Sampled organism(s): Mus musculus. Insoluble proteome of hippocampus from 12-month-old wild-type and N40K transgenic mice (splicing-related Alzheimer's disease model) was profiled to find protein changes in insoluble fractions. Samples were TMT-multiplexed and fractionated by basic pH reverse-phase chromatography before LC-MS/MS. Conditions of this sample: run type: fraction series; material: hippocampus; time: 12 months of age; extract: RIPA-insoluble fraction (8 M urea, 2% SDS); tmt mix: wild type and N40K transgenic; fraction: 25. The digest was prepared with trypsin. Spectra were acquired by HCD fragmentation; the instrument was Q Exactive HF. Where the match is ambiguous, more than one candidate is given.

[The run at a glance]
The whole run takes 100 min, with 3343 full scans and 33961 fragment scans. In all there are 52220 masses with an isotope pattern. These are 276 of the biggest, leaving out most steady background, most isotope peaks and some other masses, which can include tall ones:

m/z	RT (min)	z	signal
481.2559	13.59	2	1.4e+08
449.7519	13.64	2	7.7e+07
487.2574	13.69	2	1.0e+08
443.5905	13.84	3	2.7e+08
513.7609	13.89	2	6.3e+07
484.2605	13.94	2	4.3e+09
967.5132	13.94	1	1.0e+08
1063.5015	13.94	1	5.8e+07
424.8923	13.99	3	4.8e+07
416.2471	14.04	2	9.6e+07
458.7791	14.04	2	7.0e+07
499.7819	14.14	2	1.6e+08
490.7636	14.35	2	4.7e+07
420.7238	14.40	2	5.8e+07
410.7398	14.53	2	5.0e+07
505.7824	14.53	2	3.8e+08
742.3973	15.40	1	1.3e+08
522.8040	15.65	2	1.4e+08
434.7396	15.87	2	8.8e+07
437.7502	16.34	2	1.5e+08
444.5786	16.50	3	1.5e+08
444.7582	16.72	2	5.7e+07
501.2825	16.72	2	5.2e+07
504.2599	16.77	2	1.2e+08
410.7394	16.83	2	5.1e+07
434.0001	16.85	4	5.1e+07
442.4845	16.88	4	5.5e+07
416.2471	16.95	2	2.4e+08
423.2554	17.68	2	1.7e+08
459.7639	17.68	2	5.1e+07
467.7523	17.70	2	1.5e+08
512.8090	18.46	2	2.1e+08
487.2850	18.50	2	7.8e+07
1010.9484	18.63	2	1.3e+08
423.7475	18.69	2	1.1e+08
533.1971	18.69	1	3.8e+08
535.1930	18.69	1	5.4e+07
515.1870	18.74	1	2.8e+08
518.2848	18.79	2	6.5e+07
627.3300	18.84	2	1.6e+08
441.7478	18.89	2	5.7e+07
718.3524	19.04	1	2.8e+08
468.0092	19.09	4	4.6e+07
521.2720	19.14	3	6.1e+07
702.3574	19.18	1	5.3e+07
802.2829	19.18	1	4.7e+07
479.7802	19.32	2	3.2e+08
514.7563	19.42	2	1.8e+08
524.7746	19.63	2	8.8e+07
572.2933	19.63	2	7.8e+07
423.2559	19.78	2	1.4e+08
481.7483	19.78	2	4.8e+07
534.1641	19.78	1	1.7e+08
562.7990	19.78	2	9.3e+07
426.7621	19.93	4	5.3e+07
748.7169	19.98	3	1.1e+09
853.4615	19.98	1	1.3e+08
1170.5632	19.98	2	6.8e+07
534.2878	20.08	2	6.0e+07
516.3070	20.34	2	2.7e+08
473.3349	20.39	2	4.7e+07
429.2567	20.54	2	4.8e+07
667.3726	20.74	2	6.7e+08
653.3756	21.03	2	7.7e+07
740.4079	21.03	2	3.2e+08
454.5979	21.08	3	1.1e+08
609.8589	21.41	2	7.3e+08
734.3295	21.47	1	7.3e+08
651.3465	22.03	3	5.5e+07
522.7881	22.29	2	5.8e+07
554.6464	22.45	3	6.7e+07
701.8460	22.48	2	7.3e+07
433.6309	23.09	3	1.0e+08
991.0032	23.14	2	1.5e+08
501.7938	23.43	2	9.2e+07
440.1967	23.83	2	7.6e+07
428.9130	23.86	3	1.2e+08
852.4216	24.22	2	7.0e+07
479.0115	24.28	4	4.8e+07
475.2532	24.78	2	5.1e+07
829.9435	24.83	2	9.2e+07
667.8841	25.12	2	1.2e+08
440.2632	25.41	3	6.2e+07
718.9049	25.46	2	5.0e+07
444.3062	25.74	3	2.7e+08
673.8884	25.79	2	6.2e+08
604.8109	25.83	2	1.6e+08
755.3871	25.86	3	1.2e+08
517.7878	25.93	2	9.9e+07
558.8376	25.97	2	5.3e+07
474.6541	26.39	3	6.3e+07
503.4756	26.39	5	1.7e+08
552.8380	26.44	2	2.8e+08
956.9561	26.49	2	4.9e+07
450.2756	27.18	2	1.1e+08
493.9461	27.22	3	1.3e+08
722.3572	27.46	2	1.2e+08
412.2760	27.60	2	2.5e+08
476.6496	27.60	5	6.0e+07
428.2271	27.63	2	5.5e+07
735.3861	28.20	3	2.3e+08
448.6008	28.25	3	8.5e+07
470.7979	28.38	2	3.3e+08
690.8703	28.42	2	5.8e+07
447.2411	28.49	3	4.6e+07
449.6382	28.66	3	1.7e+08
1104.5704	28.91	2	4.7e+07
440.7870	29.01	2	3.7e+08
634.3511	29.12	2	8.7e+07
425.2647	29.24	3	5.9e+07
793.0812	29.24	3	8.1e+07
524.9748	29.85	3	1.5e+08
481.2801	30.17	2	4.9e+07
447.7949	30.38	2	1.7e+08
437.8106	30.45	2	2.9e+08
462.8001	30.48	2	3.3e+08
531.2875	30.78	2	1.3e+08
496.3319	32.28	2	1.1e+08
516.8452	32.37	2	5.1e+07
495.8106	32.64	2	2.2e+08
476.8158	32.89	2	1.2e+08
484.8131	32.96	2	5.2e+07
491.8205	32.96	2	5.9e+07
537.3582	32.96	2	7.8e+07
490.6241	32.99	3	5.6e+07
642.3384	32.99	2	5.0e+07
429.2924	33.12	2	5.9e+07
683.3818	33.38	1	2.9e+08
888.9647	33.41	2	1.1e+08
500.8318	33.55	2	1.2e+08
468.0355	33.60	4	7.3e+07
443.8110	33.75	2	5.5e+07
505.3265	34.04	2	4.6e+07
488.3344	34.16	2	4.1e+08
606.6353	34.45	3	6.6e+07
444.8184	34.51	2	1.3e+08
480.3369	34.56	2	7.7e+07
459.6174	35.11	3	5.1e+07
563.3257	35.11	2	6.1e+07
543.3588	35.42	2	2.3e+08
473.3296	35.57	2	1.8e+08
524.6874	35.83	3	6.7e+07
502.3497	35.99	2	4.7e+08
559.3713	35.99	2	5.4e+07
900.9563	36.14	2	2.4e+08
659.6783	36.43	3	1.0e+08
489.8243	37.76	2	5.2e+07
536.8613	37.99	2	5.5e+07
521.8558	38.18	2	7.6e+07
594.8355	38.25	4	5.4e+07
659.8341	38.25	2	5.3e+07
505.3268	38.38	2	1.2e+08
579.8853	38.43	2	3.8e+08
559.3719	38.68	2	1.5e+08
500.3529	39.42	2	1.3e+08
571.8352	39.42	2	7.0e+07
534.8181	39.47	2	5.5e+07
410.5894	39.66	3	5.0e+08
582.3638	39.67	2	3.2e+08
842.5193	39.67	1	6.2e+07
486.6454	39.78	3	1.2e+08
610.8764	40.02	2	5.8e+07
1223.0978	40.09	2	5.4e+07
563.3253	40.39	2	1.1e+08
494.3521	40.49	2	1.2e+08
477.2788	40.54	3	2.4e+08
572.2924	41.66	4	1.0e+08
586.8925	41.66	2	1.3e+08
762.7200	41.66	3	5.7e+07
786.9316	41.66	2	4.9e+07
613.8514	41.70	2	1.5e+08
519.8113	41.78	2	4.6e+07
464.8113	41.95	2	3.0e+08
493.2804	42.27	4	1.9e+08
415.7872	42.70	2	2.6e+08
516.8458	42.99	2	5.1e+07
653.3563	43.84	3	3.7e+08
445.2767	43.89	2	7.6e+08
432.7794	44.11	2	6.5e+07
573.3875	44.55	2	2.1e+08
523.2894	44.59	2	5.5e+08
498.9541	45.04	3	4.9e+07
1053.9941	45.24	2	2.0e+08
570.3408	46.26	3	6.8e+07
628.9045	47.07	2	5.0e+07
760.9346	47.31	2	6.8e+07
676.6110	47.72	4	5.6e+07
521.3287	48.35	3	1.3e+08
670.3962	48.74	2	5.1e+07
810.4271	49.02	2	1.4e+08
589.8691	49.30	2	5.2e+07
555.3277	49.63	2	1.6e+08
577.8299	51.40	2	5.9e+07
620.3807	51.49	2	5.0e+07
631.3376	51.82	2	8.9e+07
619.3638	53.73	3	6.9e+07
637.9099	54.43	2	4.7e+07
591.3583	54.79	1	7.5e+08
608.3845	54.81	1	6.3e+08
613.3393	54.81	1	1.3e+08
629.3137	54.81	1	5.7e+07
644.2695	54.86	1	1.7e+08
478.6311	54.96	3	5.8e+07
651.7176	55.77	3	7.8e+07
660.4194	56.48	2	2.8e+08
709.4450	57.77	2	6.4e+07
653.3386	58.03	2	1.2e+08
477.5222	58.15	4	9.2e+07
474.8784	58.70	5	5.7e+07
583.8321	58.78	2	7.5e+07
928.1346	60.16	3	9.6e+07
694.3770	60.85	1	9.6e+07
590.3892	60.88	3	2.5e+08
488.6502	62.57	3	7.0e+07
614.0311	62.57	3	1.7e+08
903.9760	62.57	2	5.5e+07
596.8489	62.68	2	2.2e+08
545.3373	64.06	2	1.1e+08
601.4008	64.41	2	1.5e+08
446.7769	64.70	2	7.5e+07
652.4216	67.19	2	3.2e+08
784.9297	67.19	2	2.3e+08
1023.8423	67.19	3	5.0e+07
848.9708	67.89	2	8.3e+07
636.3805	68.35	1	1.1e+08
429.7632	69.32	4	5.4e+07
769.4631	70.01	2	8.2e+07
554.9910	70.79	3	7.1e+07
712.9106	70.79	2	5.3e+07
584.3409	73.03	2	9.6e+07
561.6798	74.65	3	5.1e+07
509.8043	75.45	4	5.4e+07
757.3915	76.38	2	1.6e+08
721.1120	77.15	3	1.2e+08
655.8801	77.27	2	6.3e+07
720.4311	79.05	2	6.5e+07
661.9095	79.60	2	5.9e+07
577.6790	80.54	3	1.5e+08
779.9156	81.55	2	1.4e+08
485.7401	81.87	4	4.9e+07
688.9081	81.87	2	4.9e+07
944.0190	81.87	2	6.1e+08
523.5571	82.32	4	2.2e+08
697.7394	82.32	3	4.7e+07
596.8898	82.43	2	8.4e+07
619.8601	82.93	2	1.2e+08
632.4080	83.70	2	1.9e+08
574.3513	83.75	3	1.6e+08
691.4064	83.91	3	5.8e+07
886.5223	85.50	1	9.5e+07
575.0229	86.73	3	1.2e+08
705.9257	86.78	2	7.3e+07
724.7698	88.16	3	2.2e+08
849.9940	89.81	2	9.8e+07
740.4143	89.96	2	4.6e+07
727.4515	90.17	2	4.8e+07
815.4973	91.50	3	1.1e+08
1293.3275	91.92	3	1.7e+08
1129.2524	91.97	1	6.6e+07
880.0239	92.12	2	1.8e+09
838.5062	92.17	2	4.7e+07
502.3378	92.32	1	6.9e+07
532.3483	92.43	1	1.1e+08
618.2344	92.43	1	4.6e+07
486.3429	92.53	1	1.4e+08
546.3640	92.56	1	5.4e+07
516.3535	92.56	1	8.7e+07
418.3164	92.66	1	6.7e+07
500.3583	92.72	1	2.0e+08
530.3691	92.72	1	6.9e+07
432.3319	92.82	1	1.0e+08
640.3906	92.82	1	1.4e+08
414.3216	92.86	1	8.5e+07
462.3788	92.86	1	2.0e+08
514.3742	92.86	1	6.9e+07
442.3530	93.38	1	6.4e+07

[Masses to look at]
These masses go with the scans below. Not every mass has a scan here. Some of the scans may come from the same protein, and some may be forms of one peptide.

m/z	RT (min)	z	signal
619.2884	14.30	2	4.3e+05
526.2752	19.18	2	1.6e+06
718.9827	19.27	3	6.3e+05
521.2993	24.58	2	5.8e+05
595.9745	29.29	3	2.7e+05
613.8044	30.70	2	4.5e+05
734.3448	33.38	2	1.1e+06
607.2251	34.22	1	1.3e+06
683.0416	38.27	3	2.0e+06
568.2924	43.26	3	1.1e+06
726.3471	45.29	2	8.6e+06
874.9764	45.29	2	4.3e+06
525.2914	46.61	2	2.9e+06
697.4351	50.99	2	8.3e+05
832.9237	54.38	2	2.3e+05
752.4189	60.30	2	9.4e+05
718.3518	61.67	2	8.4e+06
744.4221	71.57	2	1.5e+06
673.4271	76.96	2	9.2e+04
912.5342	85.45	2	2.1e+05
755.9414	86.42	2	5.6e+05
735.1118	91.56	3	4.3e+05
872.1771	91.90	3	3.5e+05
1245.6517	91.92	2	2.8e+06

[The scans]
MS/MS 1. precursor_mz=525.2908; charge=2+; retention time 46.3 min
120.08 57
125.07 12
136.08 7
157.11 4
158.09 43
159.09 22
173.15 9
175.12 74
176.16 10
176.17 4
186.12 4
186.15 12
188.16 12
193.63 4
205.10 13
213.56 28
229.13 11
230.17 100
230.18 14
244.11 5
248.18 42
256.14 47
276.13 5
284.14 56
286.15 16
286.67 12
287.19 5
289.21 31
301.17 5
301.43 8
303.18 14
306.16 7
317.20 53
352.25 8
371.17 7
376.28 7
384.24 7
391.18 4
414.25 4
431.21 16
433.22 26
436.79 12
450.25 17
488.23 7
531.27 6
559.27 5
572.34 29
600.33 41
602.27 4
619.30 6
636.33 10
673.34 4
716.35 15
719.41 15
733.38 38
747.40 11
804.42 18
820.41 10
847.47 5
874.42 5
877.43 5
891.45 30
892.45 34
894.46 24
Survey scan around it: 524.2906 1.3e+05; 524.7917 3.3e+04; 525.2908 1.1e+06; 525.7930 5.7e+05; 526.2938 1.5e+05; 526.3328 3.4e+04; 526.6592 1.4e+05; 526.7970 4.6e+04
Peak assignments: 175.12 y1; 303.18 y3; 450.25 y4; 636.33 y5; 733.38 y6; 317.20 b1; 414.25 b2; 600.33 b3; 747.40 b4; 804.42 b5; 157.11 y1-H2O; 158.09 y1-NH3; 229.13 y2-NH3; 286.15 y3-NH3; 433.22 y4-NH3; 619.30 y5-NH3; 716.35 y6-NH3; 289.21 a1; 572.34 a3; 719.41 a4; 205.10 FG internal; 256.14 PW-CO internal; 276.13 FGA internal; 284.14 PW internal; 391.18 WFG internal; 431.21 PWF internal; 488.23 PWFG internal; 559.27 PWFGA internal; 120.08 F immonium; 159.09 W immonium; 230.17 whole tag
Candidates, best first:
#1 [+229.1629]-SPWFGAR - 0.99
Source protein: G-protein coupled receptor-associated sorting protein 1 (Gprasp1, Q5U4C1)

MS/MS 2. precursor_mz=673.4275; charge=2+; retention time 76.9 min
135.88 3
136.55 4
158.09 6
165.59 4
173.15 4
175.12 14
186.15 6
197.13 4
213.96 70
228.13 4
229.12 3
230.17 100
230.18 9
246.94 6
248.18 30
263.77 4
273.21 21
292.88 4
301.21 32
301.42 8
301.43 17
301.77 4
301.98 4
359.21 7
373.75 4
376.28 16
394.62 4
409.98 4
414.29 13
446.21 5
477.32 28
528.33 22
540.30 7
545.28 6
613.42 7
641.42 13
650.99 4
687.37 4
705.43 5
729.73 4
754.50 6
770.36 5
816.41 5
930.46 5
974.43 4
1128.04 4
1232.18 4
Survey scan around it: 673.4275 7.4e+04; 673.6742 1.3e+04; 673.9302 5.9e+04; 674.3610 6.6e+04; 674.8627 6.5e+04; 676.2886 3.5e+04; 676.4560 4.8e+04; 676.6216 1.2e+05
Peak assignments: 376.28 y1; 477.32 y2; 705.43 y4; 301.21 b1; 414.29 b2; 528.33 b3; 641.42 b4; 754.50 b5; 273.21 a1; 613.42 a4; 230.17 whole tag
Candidates, best first:
#1 [+229.1629]-ALNLLDTK[+229.1629] - 0.99
Source protein: Mitochondrial ribonuclease P catalytic subunit (Prorp, Q8JZY4)

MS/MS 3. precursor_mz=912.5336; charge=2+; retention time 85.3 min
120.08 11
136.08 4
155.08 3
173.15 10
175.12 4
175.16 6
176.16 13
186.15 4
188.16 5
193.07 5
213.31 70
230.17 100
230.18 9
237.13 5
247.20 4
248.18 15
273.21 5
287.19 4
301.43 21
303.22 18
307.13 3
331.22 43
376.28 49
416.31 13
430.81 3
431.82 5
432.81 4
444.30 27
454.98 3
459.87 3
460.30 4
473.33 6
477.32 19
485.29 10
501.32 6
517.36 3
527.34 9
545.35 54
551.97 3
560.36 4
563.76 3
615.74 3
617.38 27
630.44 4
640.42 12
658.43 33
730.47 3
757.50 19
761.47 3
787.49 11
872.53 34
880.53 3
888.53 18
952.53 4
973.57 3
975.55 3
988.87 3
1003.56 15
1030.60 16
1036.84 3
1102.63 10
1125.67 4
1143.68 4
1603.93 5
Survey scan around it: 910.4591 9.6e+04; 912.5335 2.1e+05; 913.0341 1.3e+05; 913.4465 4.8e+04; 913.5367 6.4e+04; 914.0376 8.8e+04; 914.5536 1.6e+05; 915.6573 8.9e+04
Peak assignments: 376.28 y1; 477.32 y2; 952.53 y7; 331.22 b1; 444.30 b2; 545.35 b3; 658.43 b4; 757.50 b5; 872.53 b6; 973.57 b7; 1030.60 b8; 1143.68 b9; 460.30 y2-NH3; 560.36 y3-CH4SO; 617.38 y4-CH4SO; 730.47 y5-CH4SO; 787.49 y6-CH4SO; 888.53 y7-CH4SO; 1003.56 y8-CH4SO; 1102.63 y9-CH4SO; 527.34 b3-H2O; 640.42 b4-H2O; 1125.67 b9-H2O; 303.22 a1; 416.31 a2; 517.36 a3; 630.44 a4; 880.53 prec-CH4SO^2; 230.17 whole tag
Candidates, best first:
#1 [+229.1629]-TLTLVDTGIGM[+15.9949]TK[+229.1629] - 0.60
#2 [+229.1629]-TLTIVDTGIGM[+15.9949]TK[+229.1629] - 0.40
The I/L forms fit the peaks equally well.
Source protein: Heat shock protein HSP 90-beta (Hsp90ab1, P11499) (or a close relative)

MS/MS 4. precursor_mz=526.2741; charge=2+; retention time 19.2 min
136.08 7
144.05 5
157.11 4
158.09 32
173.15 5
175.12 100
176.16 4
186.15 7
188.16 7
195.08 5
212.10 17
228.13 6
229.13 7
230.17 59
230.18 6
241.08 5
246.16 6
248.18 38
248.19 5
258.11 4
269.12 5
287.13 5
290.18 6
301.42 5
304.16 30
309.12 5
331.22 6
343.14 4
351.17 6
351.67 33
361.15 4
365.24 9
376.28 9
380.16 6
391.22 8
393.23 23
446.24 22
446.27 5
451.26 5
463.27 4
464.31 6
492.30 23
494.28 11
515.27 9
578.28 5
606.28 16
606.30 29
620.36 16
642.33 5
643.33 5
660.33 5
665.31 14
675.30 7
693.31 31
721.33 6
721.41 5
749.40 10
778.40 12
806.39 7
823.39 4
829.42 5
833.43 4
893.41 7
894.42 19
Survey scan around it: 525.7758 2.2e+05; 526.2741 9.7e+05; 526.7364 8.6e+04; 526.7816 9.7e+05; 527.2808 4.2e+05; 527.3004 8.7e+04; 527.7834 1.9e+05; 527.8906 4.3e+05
Peak assignments: 175.12 y1; 246.16 y2; 446.27 y4; 606.30 y5; 721.33 y6; 331.22 b1; 446.24 b2; 606.28 b3; 693.31 b4; 806.39 b5; 157.11 y1-H2O; 158.09 y1-NH3; 229.13 y2-NH3; 675.30 b4-H2O; 578.28 a3; 665.31 a4; 778.40 a5; 343.14 C[+57.0215]SL-H2O internal; 361.15 C[+57.0215]SL internal; 230.17 whole tag
Candidates, best first:
#1 [+229.1629]-TDC[+57.0215]SLAR - 0.99
Source protein: SLIT-ROBO Rho GTPase-activating protein 2 (Srgap2, Q91Z67)

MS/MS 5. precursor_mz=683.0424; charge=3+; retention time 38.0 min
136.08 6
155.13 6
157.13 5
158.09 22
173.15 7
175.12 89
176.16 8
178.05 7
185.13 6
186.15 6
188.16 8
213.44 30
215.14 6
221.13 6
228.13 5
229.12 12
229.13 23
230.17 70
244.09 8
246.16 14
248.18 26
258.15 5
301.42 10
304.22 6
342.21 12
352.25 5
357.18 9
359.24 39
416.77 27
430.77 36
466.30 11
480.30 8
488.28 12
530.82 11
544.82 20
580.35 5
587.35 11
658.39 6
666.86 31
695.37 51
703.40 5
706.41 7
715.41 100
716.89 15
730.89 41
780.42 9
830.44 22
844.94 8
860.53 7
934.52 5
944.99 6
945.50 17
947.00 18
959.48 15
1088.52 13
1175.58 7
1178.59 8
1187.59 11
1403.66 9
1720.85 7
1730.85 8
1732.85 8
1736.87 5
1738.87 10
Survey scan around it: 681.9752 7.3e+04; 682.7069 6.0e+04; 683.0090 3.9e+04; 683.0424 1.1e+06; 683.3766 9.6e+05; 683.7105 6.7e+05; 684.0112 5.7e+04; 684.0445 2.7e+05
Peak assignments: 175.12 y1; 246.16 y2; 359.24 y3; 488.28 y4; 587.35 y5; 658.39 y6; 715.41 y7; 830.44 y8; 959.48 y9; 1088.52 y10; 1187.59 y11; 1403.66 y13; 860.53 b4; 430.77 b4^2; 480.30 b5^2; 544.82 b6^2; 666.86 b8^2; 695.37 b9^2; 730.89 b10^2; 780.42 b11^2; 844.94 b12^2; 158.09 y1-NH3; 229.13 y2-NH3; 342.21 y3-NH3; 157.13 IA-CO internal; 185.13 IA internal; 228.13 GAV internal; 229.12 EV internal; 244.09 N[+0.9840]GA internal; 357.18 GAVE internal; 230.17 whole tag
Candidates, best first:
#1 [+229.1629]-GK[+229.1629]SEVEEN[+0.9840]GAVEIAR - 0.99
Source protein: cAMP-dependent protein kinase type II-beta regulatory subunit (Prkar2b, P31324)

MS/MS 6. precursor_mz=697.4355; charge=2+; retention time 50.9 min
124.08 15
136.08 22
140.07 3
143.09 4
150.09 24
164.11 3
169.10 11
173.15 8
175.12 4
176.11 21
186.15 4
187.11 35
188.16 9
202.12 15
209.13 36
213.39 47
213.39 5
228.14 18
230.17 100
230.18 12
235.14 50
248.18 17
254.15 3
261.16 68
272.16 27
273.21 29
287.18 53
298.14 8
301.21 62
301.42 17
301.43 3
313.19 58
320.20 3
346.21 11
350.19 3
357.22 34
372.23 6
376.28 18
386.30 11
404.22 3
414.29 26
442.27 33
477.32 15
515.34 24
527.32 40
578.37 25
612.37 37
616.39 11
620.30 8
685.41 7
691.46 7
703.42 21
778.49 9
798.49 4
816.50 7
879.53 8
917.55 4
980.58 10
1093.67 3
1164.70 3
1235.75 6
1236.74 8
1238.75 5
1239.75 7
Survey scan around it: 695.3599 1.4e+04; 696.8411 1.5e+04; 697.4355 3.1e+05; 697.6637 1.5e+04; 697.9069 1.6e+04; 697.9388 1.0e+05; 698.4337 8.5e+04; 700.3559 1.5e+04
Peak assignments: 376.28 y1; 477.32 y2; 578.37 y3; 691.46 y4; 778.49 y5; 879.53 y6; 980.58 y7; 1093.67 y8; 301.21 b1; 414.29 b2; 515.34 b3; 616.39 b4; 703.42 b5; 816.50 b6; 917.55 b7; 685.41 b5-H2O; 798.49 b6-H2O; 273.21 a1; 386.30 a2; 230.17 whole tag
Candidates, best first:
#1 [+229.1629]-AITTSLTTK[+229.1629] - 0.99
Source protein: UDP-glucose:glycoprotein glucosyltransferase 1 (Uggt1, Q6P5E4)

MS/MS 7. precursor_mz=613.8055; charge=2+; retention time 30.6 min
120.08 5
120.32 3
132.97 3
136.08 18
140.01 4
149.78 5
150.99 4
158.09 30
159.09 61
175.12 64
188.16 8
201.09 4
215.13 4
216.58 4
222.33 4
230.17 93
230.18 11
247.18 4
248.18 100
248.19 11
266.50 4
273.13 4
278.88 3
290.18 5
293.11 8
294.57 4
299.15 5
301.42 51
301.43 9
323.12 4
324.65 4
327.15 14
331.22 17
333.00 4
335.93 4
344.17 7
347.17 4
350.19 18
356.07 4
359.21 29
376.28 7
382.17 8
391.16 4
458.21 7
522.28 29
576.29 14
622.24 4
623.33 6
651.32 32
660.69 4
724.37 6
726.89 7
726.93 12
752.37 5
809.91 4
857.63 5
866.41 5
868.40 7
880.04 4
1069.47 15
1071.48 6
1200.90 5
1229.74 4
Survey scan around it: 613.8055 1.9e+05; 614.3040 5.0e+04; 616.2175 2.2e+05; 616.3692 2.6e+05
Peak assignments: 175.12 y1; 576.29 y4; 868.40 y6; 359.21 b1; 522.28 b2; 651.32 b3; 752.37 b4; 866.41 b5; 158.09 y1-NH3; 344.17 y2-NH3; 458.21 y3-NH3; 331.22 a1; 623.33 a3; 724.37 a4; 136.08 Y immonium; 159.09 W immonium; 230.17 whole tag
Candidates, best first:
#1 [+229.1629]-EYETNWR - 0.95
Source protein: SECIS binding protein 2-like (Secisbp2l, A2AQE2)

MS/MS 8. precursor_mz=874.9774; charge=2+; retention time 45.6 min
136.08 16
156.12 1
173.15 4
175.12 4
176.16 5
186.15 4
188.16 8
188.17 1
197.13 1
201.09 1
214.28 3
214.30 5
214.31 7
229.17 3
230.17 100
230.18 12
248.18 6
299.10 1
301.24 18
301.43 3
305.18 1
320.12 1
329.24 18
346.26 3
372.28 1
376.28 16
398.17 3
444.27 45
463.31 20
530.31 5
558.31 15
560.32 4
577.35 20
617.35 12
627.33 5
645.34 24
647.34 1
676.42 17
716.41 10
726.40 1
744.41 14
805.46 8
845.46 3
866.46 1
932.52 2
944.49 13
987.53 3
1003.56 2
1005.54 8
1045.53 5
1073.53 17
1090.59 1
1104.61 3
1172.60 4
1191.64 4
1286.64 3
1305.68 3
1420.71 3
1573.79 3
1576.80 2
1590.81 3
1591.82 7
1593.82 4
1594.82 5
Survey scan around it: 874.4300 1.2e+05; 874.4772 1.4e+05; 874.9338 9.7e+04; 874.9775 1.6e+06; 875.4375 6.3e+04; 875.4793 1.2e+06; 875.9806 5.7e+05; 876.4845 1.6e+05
Peak assignments: 376.28 y1; 463.31 y2; 577.35 y3; 676.42 y4; 805.46 y5; 1005.54 y7; 1104.61 y8; 1191.64 y9; 1305.68 y10; 1420.71 y11; 329.24 b1; 444.27 b2; 558.31 b3; 645.34 b4; 744.41 b5; 944.49 b7; 1073.53 b8; 1172.60 b9; 1286.64 b10; 560.32 y3-NH3; 987.53 y7-H2O; 627.33 b4-H2O; 726.40 b5-H2O; 301.24 a1; 530.31 a3; 617.35 a4; 716.41 a5; 1045.53 a8; 866.46 prec-NH3^2; 201.09 EA internal; 230.17 whole tag
Candidates, best first:
#1 [+229.1629]-VDNSVEAEVNSK[+229.1629] - 0.99
Source protein: G-protein coupled receptor-associated sorting protein 1 (Gprasp1, Q5U4C1)

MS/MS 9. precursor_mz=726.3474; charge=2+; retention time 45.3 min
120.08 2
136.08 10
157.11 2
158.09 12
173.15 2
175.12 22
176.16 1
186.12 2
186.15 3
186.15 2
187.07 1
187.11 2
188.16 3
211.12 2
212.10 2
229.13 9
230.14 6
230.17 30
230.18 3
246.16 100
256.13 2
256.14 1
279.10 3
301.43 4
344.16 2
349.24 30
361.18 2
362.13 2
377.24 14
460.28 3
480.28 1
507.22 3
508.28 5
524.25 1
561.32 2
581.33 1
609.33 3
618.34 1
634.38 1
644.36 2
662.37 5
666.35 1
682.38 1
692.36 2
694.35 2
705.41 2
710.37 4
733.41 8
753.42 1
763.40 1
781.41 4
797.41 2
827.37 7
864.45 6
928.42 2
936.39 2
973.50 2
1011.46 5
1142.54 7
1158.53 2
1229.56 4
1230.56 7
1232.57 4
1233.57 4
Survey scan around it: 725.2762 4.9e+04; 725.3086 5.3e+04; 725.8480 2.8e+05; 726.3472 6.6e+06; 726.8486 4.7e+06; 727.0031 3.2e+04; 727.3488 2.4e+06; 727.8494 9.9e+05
Peak assignments: 175.12 y1; 246.16 y2; 361.18 y3; 524.25 y4; 377.24 b1; 508.28 b2; 609.33 b3; 710.37 b4; 781.41 b5; 157.11 y1-H2O; 158.09 y1-NH3; 229.13 y2-NH3; 344.16 y3-NH3; 507.22 y4-NH3; 1011.46 y9-CH4SO; 692.36 b4-H2O; 763.40 b5-H2O; 864.45 b6-CH4SO; 1142.54 b8-CH4SO; 349.24 a1; 480.28 a2; 581.33 a3; 682.38 a4; 753.42 a5; 694.35 prec-CH4SO^2; 187.07 DA internal; 279.10 YD internal; 120.08 F immonium; 136.08 Y immonium; 230.17 whole tag
Candidates, best first:
#1 [+229.1629]-FMTTAM[+15.9949]YDAR - 0.99
Source protein: Regulator of nonsense transcripts 1 (Upf1, Q9EPU0)

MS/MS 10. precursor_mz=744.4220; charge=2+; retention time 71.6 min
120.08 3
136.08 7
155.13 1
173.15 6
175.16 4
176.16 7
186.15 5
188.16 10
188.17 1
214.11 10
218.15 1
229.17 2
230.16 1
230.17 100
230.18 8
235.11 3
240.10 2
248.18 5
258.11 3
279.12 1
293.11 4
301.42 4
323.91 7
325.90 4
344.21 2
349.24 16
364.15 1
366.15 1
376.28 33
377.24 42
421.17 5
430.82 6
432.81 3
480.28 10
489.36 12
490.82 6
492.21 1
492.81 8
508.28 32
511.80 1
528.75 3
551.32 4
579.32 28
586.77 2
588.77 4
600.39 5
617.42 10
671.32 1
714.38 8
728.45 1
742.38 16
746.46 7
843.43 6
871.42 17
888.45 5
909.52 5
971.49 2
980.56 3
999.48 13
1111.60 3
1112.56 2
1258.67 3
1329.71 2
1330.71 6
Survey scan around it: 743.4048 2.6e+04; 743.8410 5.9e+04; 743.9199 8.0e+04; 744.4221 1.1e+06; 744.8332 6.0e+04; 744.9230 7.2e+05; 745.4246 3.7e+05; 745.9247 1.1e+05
Peak assignments: 376.28 y1; 489.36 y2; 617.42 y3; 746.46 y4; 909.52 y5; 980.56 y6; 1111.60 y7; 377.24 b1; 508.28 b2; 579.32 b3; 742.38 b4; 871.42 b5; 999.48 b6; 1112.56 b7; 600.39 y3-NH3; 728.45 y4-H2O; 349.24 a1; 480.28 a2; 551.32 a3; 714.38 a4; 843.43 a5; 971.49 a6; 235.11 AY internal; 240.10 EQ-H2O internal; 258.11 EQ internal; 293.11 YE internal; 364.15 AYE internal; 366.15 MAY internal; 421.17 YEQ internal; 492.21 AYEQ internal; 120.08 F immonium; 136.08 Y immonium; 230.17 whole tag
Candidates, best first:
#1 [+229.1629]-FMAYEQIK[+229.1629] - 0.99
Source protein: Mitochondrial adenyl nucleotide antiporter SLC25A23 (Slc25a23, Q6GQS1)

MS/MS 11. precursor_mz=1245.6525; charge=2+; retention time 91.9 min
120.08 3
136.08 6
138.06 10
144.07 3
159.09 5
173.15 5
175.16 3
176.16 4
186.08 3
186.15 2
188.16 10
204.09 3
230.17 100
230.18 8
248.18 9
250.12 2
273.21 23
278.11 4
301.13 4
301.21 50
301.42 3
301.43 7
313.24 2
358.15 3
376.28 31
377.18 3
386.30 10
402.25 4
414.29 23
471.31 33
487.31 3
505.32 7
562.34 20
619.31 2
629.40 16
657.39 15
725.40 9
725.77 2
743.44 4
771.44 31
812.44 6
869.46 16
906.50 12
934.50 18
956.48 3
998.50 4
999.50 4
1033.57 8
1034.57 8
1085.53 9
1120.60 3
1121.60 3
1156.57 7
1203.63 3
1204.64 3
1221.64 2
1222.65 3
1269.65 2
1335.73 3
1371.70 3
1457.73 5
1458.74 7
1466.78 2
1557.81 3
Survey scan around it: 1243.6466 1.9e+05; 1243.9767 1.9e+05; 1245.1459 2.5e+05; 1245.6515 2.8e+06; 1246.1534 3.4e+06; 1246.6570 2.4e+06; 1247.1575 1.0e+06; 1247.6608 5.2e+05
Peak assignments: 376.28 y1; 505.32 y2; 562.34 y3; 725.40 y4; 812.44 y5; 869.46 y6; 998.50 y7; 1085.53 y8; 1156.57 y9; 1269.65 y10; 1457.73 y12; 301.21 b1; 414.29 b2; 471.31 b3; 657.39 b4; 771.44 b5; 934.50 b6; 1033.57 b7; 1120.60 b8; 1221.64 b9; 487.31 y2-H2O; 1203.63 b9-H2O; 273.21 a1; 386.30 a2; 629.40 a4; 743.44 a5; 906.50 a6; 250.12 NY-CO internal; 278.11 NY internal; 301.13 WN internal; 358.15 GWN internal; 377.18 NYV internal; 136.08 Y immonium; 159.09 W immonium; 230.17 whole tag; 999.50 y7 M+1; 1034.57 b7 M+1; 1121.60 b8 M+1; 1204.64 b9-H2O M+1; 1222.65 b9 M+1; 1458.74 y12 M+1
Candidates, best first:
#1 [+229.1629]-ALGWNYVSTLASEGSYGEK[+229.1629] - 0.99
Source protein: Metabotropic glutamate receptor 7 (Grm7, Q68ED2)

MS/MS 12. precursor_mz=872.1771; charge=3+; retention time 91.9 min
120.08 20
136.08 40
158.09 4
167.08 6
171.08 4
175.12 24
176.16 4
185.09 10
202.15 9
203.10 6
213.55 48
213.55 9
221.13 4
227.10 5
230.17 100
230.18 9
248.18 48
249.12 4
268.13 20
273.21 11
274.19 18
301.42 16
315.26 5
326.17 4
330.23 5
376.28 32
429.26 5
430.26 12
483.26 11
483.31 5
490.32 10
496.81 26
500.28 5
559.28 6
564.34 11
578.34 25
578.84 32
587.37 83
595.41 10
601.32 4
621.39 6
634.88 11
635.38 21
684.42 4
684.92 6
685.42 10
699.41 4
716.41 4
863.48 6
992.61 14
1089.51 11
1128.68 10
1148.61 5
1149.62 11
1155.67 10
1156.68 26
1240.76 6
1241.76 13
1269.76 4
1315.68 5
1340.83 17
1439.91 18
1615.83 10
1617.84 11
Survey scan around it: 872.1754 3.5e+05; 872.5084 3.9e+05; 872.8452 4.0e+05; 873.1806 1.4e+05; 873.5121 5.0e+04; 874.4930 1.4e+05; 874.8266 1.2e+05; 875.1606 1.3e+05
Peak assignments: 376.28 y1; 490.32 y2; 587.37 y3; 716.41 y4; 863.48 y5; 1148.61 y8; 992.61 b7; 496.81 b7^2; 1155.67 b8; 578.34 b8^2; 634.88 b9^2; 684.42 b10^2; 595.41 b3-NH3; 315.26 a1; 120.08 F immonium; 136.08 Y immonium; 230.17 whole tag; 578.84 b8^2 M+1; 684.92 b10^2 M+1
Candidates, best first:
#1 [+229.1629]-IRLPPGEYIVVPSTFEPNK[+229.1629] - 0.99
Source protein: Calpain-1 catalytic subunit (Capn1, O35350)

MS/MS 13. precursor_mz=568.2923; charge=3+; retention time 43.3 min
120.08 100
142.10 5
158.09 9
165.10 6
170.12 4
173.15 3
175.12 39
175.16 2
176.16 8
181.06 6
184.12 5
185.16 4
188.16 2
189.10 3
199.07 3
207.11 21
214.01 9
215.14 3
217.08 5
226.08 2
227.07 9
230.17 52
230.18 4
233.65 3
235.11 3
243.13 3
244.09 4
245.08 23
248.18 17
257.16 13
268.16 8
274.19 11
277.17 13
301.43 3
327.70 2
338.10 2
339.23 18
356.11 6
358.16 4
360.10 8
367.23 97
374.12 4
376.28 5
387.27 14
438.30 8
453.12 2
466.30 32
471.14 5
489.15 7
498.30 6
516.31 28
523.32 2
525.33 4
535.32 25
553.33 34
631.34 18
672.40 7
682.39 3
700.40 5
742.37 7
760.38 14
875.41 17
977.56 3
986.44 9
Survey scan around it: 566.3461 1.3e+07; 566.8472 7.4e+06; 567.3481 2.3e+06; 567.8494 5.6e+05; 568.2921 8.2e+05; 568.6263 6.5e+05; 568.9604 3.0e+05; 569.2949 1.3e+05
Peak assignments: 175.12 y1; 274.19 y2; 387.27 y3; 516.31 y4; 631.34 y5; 760.38 y6; 875.41 y7; 367.23 b1; 184.12 b1^2; 466.30 b2; 233.65 b2^2; 553.33 b3; 277.17 b3^2; 700.40 b4; 158.09 y1-NH3; 257.16 y2-NH3; 498.30 y4-H2O; 742.37 y6-H2O; 986.44 y8-NH3; 535.32 b3-H2O; 268.16 b3-H2O^2; 682.39 b4-H2O; 339.23 a1; 438.30 a2; 525.33 a3; 672.40 a4; 207.11 SF-CO internal; 215.14 EI-CO internal; 217.08 DE-CO internal; 227.07 DE-H2O internal; 235.11 SF internal; 243.13 EI internal; 244.09 QD internal; 245.08 DE internal; 356.11 EDE-H2O internal; 358.16 DEI internal; 360.10 DED internal; 374.12 EDE internal; 489.15 DEDE internal; 120.08 F immonium; 230.17 whole tag
Candidates, best first:
#1 [+229.1629]-HVSFQDEDEIVR - 0.99
Source protein: Sprouty-related, EVH1 domain-containing protein 1 (Spred1, Q924S8)

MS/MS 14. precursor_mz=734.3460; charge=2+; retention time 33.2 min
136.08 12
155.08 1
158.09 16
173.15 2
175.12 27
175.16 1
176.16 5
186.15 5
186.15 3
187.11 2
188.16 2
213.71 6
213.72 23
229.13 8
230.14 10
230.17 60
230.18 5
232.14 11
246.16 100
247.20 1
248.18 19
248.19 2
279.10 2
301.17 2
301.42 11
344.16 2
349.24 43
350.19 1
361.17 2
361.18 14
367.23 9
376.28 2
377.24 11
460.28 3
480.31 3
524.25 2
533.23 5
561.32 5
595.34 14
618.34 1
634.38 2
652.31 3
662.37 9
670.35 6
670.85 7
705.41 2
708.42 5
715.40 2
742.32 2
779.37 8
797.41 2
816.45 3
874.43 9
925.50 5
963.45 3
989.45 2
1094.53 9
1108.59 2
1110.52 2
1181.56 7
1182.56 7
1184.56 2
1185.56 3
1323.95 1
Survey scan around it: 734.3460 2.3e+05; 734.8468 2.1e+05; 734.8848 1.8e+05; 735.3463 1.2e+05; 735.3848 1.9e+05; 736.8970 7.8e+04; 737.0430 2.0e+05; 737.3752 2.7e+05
Against scan 9, this peptide measures about 16.00 Da heavier. Recurring here: scan 9's b1, y1, y2, y3 and y4. Moved by the same mass: that scan's b5 to 797.41.
Peak assignments: 175.12 y1; 246.16 y2; 361.18 y3; 524.25 y4; 742.32 y6; 377.24 b1; 797.41 b5; 158.09 y1-NH3; 229.13 y2-NH3; 344.16 y3-NH3; 779.37 y7-CH4SO; 460.28 b2-CH4SO; 561.32 b3-CH4SO; 662.37 b4-CH4SO; 349.24 a1; 279.10 YD internal; 136.08 Y immonium; 230.17 whole tag
Candidates, best first:
#1 [+229.1629]-FM[+15.9949]TTAM[+15.9949]YDAR - 0.99
Source protein: Regulator of nonsense transcripts 1 (Upf1, Q9EPU0)

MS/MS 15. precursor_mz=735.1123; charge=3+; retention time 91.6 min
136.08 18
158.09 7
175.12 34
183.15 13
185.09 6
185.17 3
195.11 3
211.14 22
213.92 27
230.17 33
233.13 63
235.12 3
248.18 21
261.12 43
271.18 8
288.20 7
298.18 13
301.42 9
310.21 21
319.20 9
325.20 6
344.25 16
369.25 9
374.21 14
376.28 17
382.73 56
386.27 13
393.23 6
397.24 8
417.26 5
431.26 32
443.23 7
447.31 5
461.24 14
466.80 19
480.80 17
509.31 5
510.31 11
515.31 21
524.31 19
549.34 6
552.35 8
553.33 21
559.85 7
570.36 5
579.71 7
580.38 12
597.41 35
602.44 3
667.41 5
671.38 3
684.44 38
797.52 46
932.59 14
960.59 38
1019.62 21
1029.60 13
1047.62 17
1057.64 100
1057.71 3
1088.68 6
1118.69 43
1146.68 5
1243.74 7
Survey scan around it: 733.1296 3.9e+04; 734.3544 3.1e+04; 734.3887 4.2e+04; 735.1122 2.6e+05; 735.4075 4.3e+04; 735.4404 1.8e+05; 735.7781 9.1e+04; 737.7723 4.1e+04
Peak assignments: 175.12 y1; 288.20 y2; 597.41 y5; 684.44 y6; 797.52 y7; 1057.64 y9; 386.27 b1; 570.36 b3; 667.41 b4; 382.73 b5^2; 431.26 b6^2; 960.59 b7; 480.80 b7^2; 1047.62 b8; 524.31 b8^2; 1146.68 b9; 1243.74 b10; 158.09 y1-NH3; 271.18 y2-NH3; 580.38 y5-NH3; 552.35 b3-H2O; 553.33 b3-NH3; 325.20 b4-H2O^2; 1029.60 b8-H2O; 515.31 b8-H2O^2; 932.59 a7; 1019.62 a8; 1118.69 a9; 183.15 PL-CO internal; 185.09 PS internal; 195.11 PP internal; 211.14 PL internal; 233.13 PY-CO internal; 261.12 PY internal; 298.18 LSP internal; 310.21 PLV internal; 374.21 PYL internal; 397.24 SPLV internal; 461.24 PYLS internal; 671.38 PYLSPL internal; 136.08 Y immonium; 230.17 whole tag
Candidates, best first:
#1 [+229.1629]-RPSPPPVSVPYLSPLVLR - 0.99
Source protein: DENN domain-containing protein 4C (Dennd4c, A6H8H2)

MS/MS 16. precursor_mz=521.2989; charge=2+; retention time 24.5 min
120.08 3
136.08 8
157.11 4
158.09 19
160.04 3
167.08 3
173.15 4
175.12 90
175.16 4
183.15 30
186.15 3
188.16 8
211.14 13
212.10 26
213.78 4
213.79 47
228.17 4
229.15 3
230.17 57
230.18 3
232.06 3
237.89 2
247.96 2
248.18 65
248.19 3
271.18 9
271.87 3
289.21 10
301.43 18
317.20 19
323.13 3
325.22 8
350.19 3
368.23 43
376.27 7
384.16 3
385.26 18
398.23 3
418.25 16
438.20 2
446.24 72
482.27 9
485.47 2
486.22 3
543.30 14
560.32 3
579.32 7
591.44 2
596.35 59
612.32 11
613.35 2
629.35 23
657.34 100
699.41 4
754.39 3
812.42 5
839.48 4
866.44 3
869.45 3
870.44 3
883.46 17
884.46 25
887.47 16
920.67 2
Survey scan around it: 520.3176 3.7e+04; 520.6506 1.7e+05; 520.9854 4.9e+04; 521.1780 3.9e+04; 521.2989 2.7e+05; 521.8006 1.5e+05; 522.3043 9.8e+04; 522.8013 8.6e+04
Peak assignments: 175.12 y1; 385.26 y3; 596.35 y5; 317.20 b1; 446.24 b2; 543.30 b3; 657.34 b4; 754.39 b5; 157.11 y1-H2O; 158.09 y1-NH3; 271.18 y2-NH3; 368.23 y3-NH3; 482.27 y4-NH3; 579.32 y5-NH3; 289.21 a1; 418.25 a2; 629.35 a4; 183.15 PL-CO internal; 211.14 PL internal; 212.10 PN internal; 438.20 EPNP internal; 230.17 whole tag
Candidates, best first:
#1 [+229.1629]-SEPNPLR - 0.99
Source protein: Small integral membrane protein 18 (Smim18, J3QNP2)

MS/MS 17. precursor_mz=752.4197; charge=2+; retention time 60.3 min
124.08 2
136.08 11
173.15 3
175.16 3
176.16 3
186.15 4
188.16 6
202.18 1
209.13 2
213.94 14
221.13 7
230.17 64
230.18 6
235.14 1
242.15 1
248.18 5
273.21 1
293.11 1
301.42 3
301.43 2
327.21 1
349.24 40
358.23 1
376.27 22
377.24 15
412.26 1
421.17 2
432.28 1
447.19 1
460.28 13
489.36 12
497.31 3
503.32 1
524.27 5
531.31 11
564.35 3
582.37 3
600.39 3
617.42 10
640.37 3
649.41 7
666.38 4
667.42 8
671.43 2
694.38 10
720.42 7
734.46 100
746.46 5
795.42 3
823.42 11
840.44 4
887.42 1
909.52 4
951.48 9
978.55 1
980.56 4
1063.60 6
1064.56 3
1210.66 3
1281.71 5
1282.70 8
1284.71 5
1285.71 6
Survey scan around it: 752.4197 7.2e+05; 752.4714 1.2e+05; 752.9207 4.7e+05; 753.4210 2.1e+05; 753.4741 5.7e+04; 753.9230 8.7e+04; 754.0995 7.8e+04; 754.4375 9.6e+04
Compared with scan 10, this peptide measures about 16.00 Da heavier. Recurring here: scan 10's b1, y1, y2, y3, y4, y5 and y6. Moved by the same mass: that scan's b2 to 524.27, b5 to 887.42.
Peak assignments: 376.27 y1; 489.36 y2; 617.42 y3; 746.46 y4; 909.52 y5; 980.56 y6; 377.24 b1; 524.27 b2; 887.42 b5; 600.39 y3-NH3; 1063.60 y7-CH4SO; 460.28 b2-CH4SO; 531.31 b3-CH4SO; 694.38 b4-CH4SO; 823.42 b5-CH4SO; 951.48 b6-CH4SO; 1064.56 b7-CH4SO; 349.24 a1; 720.42 prec-CH4SO^2; 421.17 YEQ internal; 136.08 Y immonium; 230.17 whole tag
Candidates, best first:
#1 [+229.1629]-FM[+15.9949]AYEQIK[+229.1629] - 0.99
Source protein: Mitochondrial adenyl nucleotide antiporter SLC25A23 (Slc25a23, Q6GQS1)

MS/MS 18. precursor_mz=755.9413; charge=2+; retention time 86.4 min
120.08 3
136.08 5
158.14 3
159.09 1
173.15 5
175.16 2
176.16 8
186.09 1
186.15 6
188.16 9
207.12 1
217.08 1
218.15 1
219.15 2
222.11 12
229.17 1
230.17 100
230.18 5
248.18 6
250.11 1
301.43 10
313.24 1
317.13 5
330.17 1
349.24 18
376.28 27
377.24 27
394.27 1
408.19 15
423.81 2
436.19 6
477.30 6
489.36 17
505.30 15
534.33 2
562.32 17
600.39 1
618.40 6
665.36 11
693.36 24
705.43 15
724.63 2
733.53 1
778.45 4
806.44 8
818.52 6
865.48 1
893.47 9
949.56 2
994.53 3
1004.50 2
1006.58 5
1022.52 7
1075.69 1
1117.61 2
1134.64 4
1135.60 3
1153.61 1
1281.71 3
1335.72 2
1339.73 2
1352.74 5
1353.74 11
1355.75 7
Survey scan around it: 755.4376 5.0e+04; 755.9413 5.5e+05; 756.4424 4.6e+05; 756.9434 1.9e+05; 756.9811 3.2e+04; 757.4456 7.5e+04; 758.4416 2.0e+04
Peak assignments: 376.28 y1; 489.36 y2; 618.40 y3; 705.43 y4; 818.52 y5; 949.56 y6; 1006.58 y7; 1134.64 y8; 377.24 b1; 505.30 b2; 562.32 b3; 693.36 b4; 806.44 b5; 893.47 b6; 1022.52 b7; 1135.60 b8; 600.39 y3-H2O; 1117.61 y8-NH3; 1004.50 b7-H2O; 349.24 a1; 477.30 a2; 534.33 a3; 665.36 a4; 778.45 a5; 865.48 a6; 994.53 a7; 186.09 QG internal; 217.08 SE internal; 317.13 QGM internal; 330.17 ISE internal; 120.08 F immonium; 230.17 whole tag
Candidates, best first:
#1 [+229.1629]-FQGMISELK[+229.1629] - 0.99
Source protein: Collagen alpha-1(XVIII) chain (Col18a1, P39061)

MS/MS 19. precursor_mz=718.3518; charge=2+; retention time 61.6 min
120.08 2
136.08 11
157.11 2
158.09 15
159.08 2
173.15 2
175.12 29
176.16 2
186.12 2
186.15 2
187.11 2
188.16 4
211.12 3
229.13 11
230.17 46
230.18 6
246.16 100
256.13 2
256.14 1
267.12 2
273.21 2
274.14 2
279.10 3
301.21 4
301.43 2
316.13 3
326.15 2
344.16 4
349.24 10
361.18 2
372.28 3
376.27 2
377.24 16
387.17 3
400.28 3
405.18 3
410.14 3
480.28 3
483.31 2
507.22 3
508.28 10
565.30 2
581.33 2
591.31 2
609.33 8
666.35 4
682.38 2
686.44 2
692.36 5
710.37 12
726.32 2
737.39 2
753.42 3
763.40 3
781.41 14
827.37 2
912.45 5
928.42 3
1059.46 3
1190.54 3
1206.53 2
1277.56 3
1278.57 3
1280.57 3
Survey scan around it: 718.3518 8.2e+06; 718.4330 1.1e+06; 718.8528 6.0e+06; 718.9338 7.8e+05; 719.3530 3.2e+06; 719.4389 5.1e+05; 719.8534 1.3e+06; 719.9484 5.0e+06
Compared with scan 9, this peptide measures about 15.99 Da lighter. Shared peaks include scan 9's b1, b2, b3, b4, b5, y1, y2 and y3.
Peak assignments: 175.12 y1; 246.16 y2; 361.18 y3; 726.32 y6; 827.37 y7; 928.42 y8; 1059.46 y9; 377.24 b1; 508.28 b2; 609.33 b3; 710.37 b4; 781.41 b5; 912.45 b6; 1190.54 b8; 157.11 y1-H2O; 158.09 y1-NH3; 229.13 y2-NH3; 344.16 y3-NH3; 507.22 y4-NH3; 405.18 y7-H2O^2; 591.31 b3-H2O; 692.36 b4-H2O; 763.40 b5-H2O; 349.24 a1; 480.28 a2; 581.33 a3; 682.38 a4; 753.42 a5; 256.13 TTA-H2O internal; 274.14 TTA internal; 279.10 YD internal; 410.14 MYD internal; 120.08 F immonium; 136.08 Y immonium; 230.17 whole tag
Candidates, best first:
#1 [+229.1629]-FMTTAMYDAR - 0.99
Source protein: Regulator of nonsense transcripts 1 (Upf1, Q9EPU0)

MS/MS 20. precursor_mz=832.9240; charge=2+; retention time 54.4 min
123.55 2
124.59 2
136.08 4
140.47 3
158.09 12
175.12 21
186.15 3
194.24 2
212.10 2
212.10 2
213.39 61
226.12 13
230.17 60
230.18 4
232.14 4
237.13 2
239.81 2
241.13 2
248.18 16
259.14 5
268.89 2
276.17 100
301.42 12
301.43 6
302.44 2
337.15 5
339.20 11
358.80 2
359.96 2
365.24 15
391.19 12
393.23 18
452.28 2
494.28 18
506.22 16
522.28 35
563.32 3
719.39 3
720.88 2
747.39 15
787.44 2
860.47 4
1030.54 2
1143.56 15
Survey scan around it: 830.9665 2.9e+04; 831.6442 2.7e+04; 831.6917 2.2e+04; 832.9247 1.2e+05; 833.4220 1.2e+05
Peak assignments: 175.12 y1; 276.17 y2; 391.19 y3; 506.22 y4; 1143.56 y10; 393.23 b1; 522.28 b2; 747.39 b4; 860.47 b5; 158.09 y1-NH3; 259.14 y2-NH3; 365.24 a1; 494.28 a2; 719.39 a4; 226.12 PQ internal; 339.20 PQL internal; 452.28 PQLL internal; 136.08 Y immonium; 230.17 whole tag
Candidates, best first:
#1 [+229.1629]-YEPQLLADDDTR - 0.99
Source protein: Protein C1orf43 homolog (Q8R092)

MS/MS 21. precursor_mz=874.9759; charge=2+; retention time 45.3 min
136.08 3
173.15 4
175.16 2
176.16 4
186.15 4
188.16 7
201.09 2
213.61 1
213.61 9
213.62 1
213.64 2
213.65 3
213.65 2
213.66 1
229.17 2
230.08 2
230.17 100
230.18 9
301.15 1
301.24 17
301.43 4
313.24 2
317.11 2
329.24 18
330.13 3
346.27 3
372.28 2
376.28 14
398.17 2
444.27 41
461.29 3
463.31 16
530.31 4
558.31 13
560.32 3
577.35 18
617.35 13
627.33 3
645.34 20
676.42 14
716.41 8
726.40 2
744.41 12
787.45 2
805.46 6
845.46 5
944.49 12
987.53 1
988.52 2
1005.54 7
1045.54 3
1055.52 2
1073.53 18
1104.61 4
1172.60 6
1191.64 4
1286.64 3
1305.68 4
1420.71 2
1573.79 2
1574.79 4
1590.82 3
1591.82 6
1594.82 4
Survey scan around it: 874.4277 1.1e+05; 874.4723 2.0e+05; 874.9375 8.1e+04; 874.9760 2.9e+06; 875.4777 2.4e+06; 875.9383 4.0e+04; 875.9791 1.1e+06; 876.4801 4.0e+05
Same precursor as scan 8 and at about the same time. Recurring here: that scan's y3, y4, y5, y7, y8, y9, y10 and y11.
Peak assignments: 376.28 y1; 463.31 y2; 577.35 y3; 676.42 y4; 805.46 y5; 1005.54 y7; 1104.61 y8; 1191.64 y9; 1305.68 y10; 1420.71 y11; 329.24 b1; 444.27 b2; 558.31 b3; 645.34 b4; 744.41 b5; 944.49 b7; 1073.53 b8; 1172.60 b9; 1286.64 b10; 560.32 y3-NH3; 787.45 y5-H2O; 987.53 y7-H2O; 627.33 b4-H2O; 726.40 b5-H2O; 1055.52 b8-H2O; 301.24 a1; 530.31 a3; 617.35 a4; 716.41 a5; 1045.54 a8; 201.09 EA internal; 230.08 DN internal; 301.15 NSV internal; 317.11 DNS internal; 330.13 EAE internal; 230.17 whole tag
Candidates, best first:
#1 [+229.1629]-VDNSVEAEVNSK[+229.1629] - 0.99
Source protein: G-protein coupled receptor-associated sorting protein 1 (Gprasp1, Q5U4C1)

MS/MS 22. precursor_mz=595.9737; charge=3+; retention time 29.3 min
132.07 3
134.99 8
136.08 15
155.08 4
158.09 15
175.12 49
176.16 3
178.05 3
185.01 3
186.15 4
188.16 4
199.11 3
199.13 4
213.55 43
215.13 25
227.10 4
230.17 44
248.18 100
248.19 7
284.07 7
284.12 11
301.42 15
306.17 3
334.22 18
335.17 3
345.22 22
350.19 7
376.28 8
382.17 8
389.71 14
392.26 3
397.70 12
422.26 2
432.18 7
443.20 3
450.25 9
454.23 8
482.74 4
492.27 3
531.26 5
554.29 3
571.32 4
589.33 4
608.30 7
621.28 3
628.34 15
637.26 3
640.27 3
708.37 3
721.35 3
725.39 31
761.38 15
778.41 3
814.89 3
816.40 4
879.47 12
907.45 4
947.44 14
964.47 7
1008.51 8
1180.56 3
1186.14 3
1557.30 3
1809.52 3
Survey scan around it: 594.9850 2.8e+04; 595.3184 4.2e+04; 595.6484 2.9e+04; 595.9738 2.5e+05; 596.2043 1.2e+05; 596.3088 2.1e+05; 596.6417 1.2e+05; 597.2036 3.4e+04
Peak assignments: 175.12 y1; 345.22 y3; 571.32 y5; 628.34 y6; 725.39 y7; 879.47 y9; 1008.51 y10; 1180.56 y12; 450.25 b2; 778.41 b5; 389.71 b5^2; 907.45 b6; 454.23 b6^2; 964.47 b7; 482.74 b7^2; 531.26 b8^2; 608.30 b10^2; 721.35 b12^2; 158.09 y1-NH3; 554.29 y5-NH3; 708.37 y7-NH3; 589.33 b3-NH3; 761.38 b5-NH3; 947.44 b7-NH3; 422.26 a2; 155.08 GP internal; 199.11 PE-CO internal; 227.10 PE internal; 284.12 EGP internal; 136.08 Y immonium; 230.17 whole tag
Candidates, best first:
#1 [+229.1629]-GYRGDEGPPGPEGLR - 0.99
Source protein: Collagen alpha-1(VI) chain (Col6a1, Q04857)

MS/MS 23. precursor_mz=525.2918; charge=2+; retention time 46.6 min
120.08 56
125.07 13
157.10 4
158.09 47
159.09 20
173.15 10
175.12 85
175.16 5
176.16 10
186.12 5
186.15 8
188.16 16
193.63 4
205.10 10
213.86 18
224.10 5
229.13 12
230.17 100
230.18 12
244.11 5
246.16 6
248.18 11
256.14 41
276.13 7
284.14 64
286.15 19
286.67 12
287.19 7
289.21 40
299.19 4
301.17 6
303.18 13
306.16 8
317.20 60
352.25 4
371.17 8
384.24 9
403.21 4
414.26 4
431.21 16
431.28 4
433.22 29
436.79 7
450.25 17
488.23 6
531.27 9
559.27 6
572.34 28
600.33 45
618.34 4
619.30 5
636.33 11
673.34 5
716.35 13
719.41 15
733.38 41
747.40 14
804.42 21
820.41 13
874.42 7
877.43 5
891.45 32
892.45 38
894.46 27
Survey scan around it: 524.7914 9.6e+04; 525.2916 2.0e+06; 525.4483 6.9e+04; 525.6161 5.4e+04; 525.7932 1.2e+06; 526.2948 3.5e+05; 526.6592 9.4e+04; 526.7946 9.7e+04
The same precursor as scan 1 and at about the same time. Shared peaks include that scan's b3, b4, b5, y1, y3, y4, y5 and y6.
Peak assignments: 175.12 y1; 246.16 y2; 303.18 y3; 450.25 y4; 636.33 y5; 733.38 y6; 317.20 b1; 414.26 b2; 600.33 b3; 747.40 b4; 804.42 b5; 158.09 y1-NH3; 229.13 y2-NH3; 286.15 y3-NH3; 433.22 y4-NH3; 619.30 y5-NH3; 716.35 y6-NH3; 289.21 a1; 572.34 a3; 719.41 a4; 205.10 FG internal; 256.14 PW-CO internal; 276.13 FGA internal; 284.14 PW internal; 431.21 PWF internal; 488.23 PWFG internal; 559.27 PWFGA internal; 120.08 F immonium; 159.09 W immonium; 230.17 whole tag
Candidates, best first:
#1 [+229.1629]-SPWFGAR - 0.99
Source protein: G-protein coupled receptor-associated sorting protein 1 (Gprasp1, Q5U4C1)

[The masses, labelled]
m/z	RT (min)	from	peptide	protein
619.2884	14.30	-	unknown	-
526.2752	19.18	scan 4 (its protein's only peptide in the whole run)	[+229.1629]-TDC[+57.0215]SLAR	Srgap2 (rests on one peptide)
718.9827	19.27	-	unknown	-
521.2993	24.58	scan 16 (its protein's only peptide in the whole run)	[+229.1629]-SEPNPLR	Smim18 (rests on one peptide)
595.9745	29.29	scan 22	[+229.1629]-GYRGDEGPPGPEGLR	Col6a1
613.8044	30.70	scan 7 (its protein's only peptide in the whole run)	[+229.1629]-EYETNWR	Secisbp2l (rests on one peptide)
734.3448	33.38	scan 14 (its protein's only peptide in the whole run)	[+229.1629]-FM[+15.9949]TTAM[+15.9949]YDAR	Upf1 (rests on one peptide)
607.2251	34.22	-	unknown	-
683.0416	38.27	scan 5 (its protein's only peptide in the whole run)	[+229.1629]-GK[+229.1629]SEVEEN[+0.9840]GAVEIAR	Prkar2b (rests on one peptide)
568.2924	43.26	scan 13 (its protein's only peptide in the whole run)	[+229.1629]-HVSFQDEDEIVR	Spred1 (rests on one peptide)
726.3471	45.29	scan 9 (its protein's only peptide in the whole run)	[+229.1629]-FMTTAM[+15.9949]YDAR	Upf1 (rests on one peptide)
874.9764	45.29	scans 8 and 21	[+229.1629]-VDNSVEAEVNSK[+229.1629]	Gprasp1
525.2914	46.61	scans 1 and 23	[+229.1629]-SPWFGAR	Gprasp1
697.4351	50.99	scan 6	[+229.1629]-AITTSLTTK[+229.1629]	Uggt1
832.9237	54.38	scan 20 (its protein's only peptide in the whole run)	[+229.1629]-YEPQLLADDDTR	Protein C1orf43 homolog (Q8R092) (rests on one peptide)
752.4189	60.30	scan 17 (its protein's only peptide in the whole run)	[+229.1629]-FM[+15.9949]AYEQIK[+229.1629]	Slc25a23 (rests on one peptide)
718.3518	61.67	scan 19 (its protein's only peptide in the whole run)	[+229.1629]-FMTTAMYDAR	Upf1 (rests on one peptide)
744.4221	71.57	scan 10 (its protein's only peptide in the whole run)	[+229.1629]-FMAYEQIK[+229.1629]	Slc25a23 (rests on one peptide)
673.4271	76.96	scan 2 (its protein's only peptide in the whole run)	[+229.1629]-ALNLLDTK[+229.1629]	Prorp (rests on one peptide)
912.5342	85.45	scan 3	[+229.1629]-TLTLVDTGIGM[+15.9949]TK[+229.1629] (I or L uncertain)	Hsp90ab1 (or a close relative)
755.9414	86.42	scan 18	[+229.1629]-FQGMISELK[+229.1629]	Col18a1
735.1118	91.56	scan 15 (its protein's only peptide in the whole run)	[+229.1629]-RPSPPPVSVPYLSPLVLR	Dennd4c (rests on one peptide)
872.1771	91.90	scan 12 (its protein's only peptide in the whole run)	[+229.1629]-IRLPPGEYIVVPSTFEPNK[+229.1629]	Capn1 (rests on one peptide)
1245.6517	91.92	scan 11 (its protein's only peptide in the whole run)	[+229.1629]-ALGWNYVSTLASEGSYGEK[+229.1629]	Grm7 (rests on one peptide)

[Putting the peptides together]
- Scans 1, 8, 21 and 23: 2 peptides of G-protein coupled receptor-associated sorting protein 1 (Gprasp1, Q5U4C1). These scans cover residues 616-627 and 639-645 of its 1347 residues.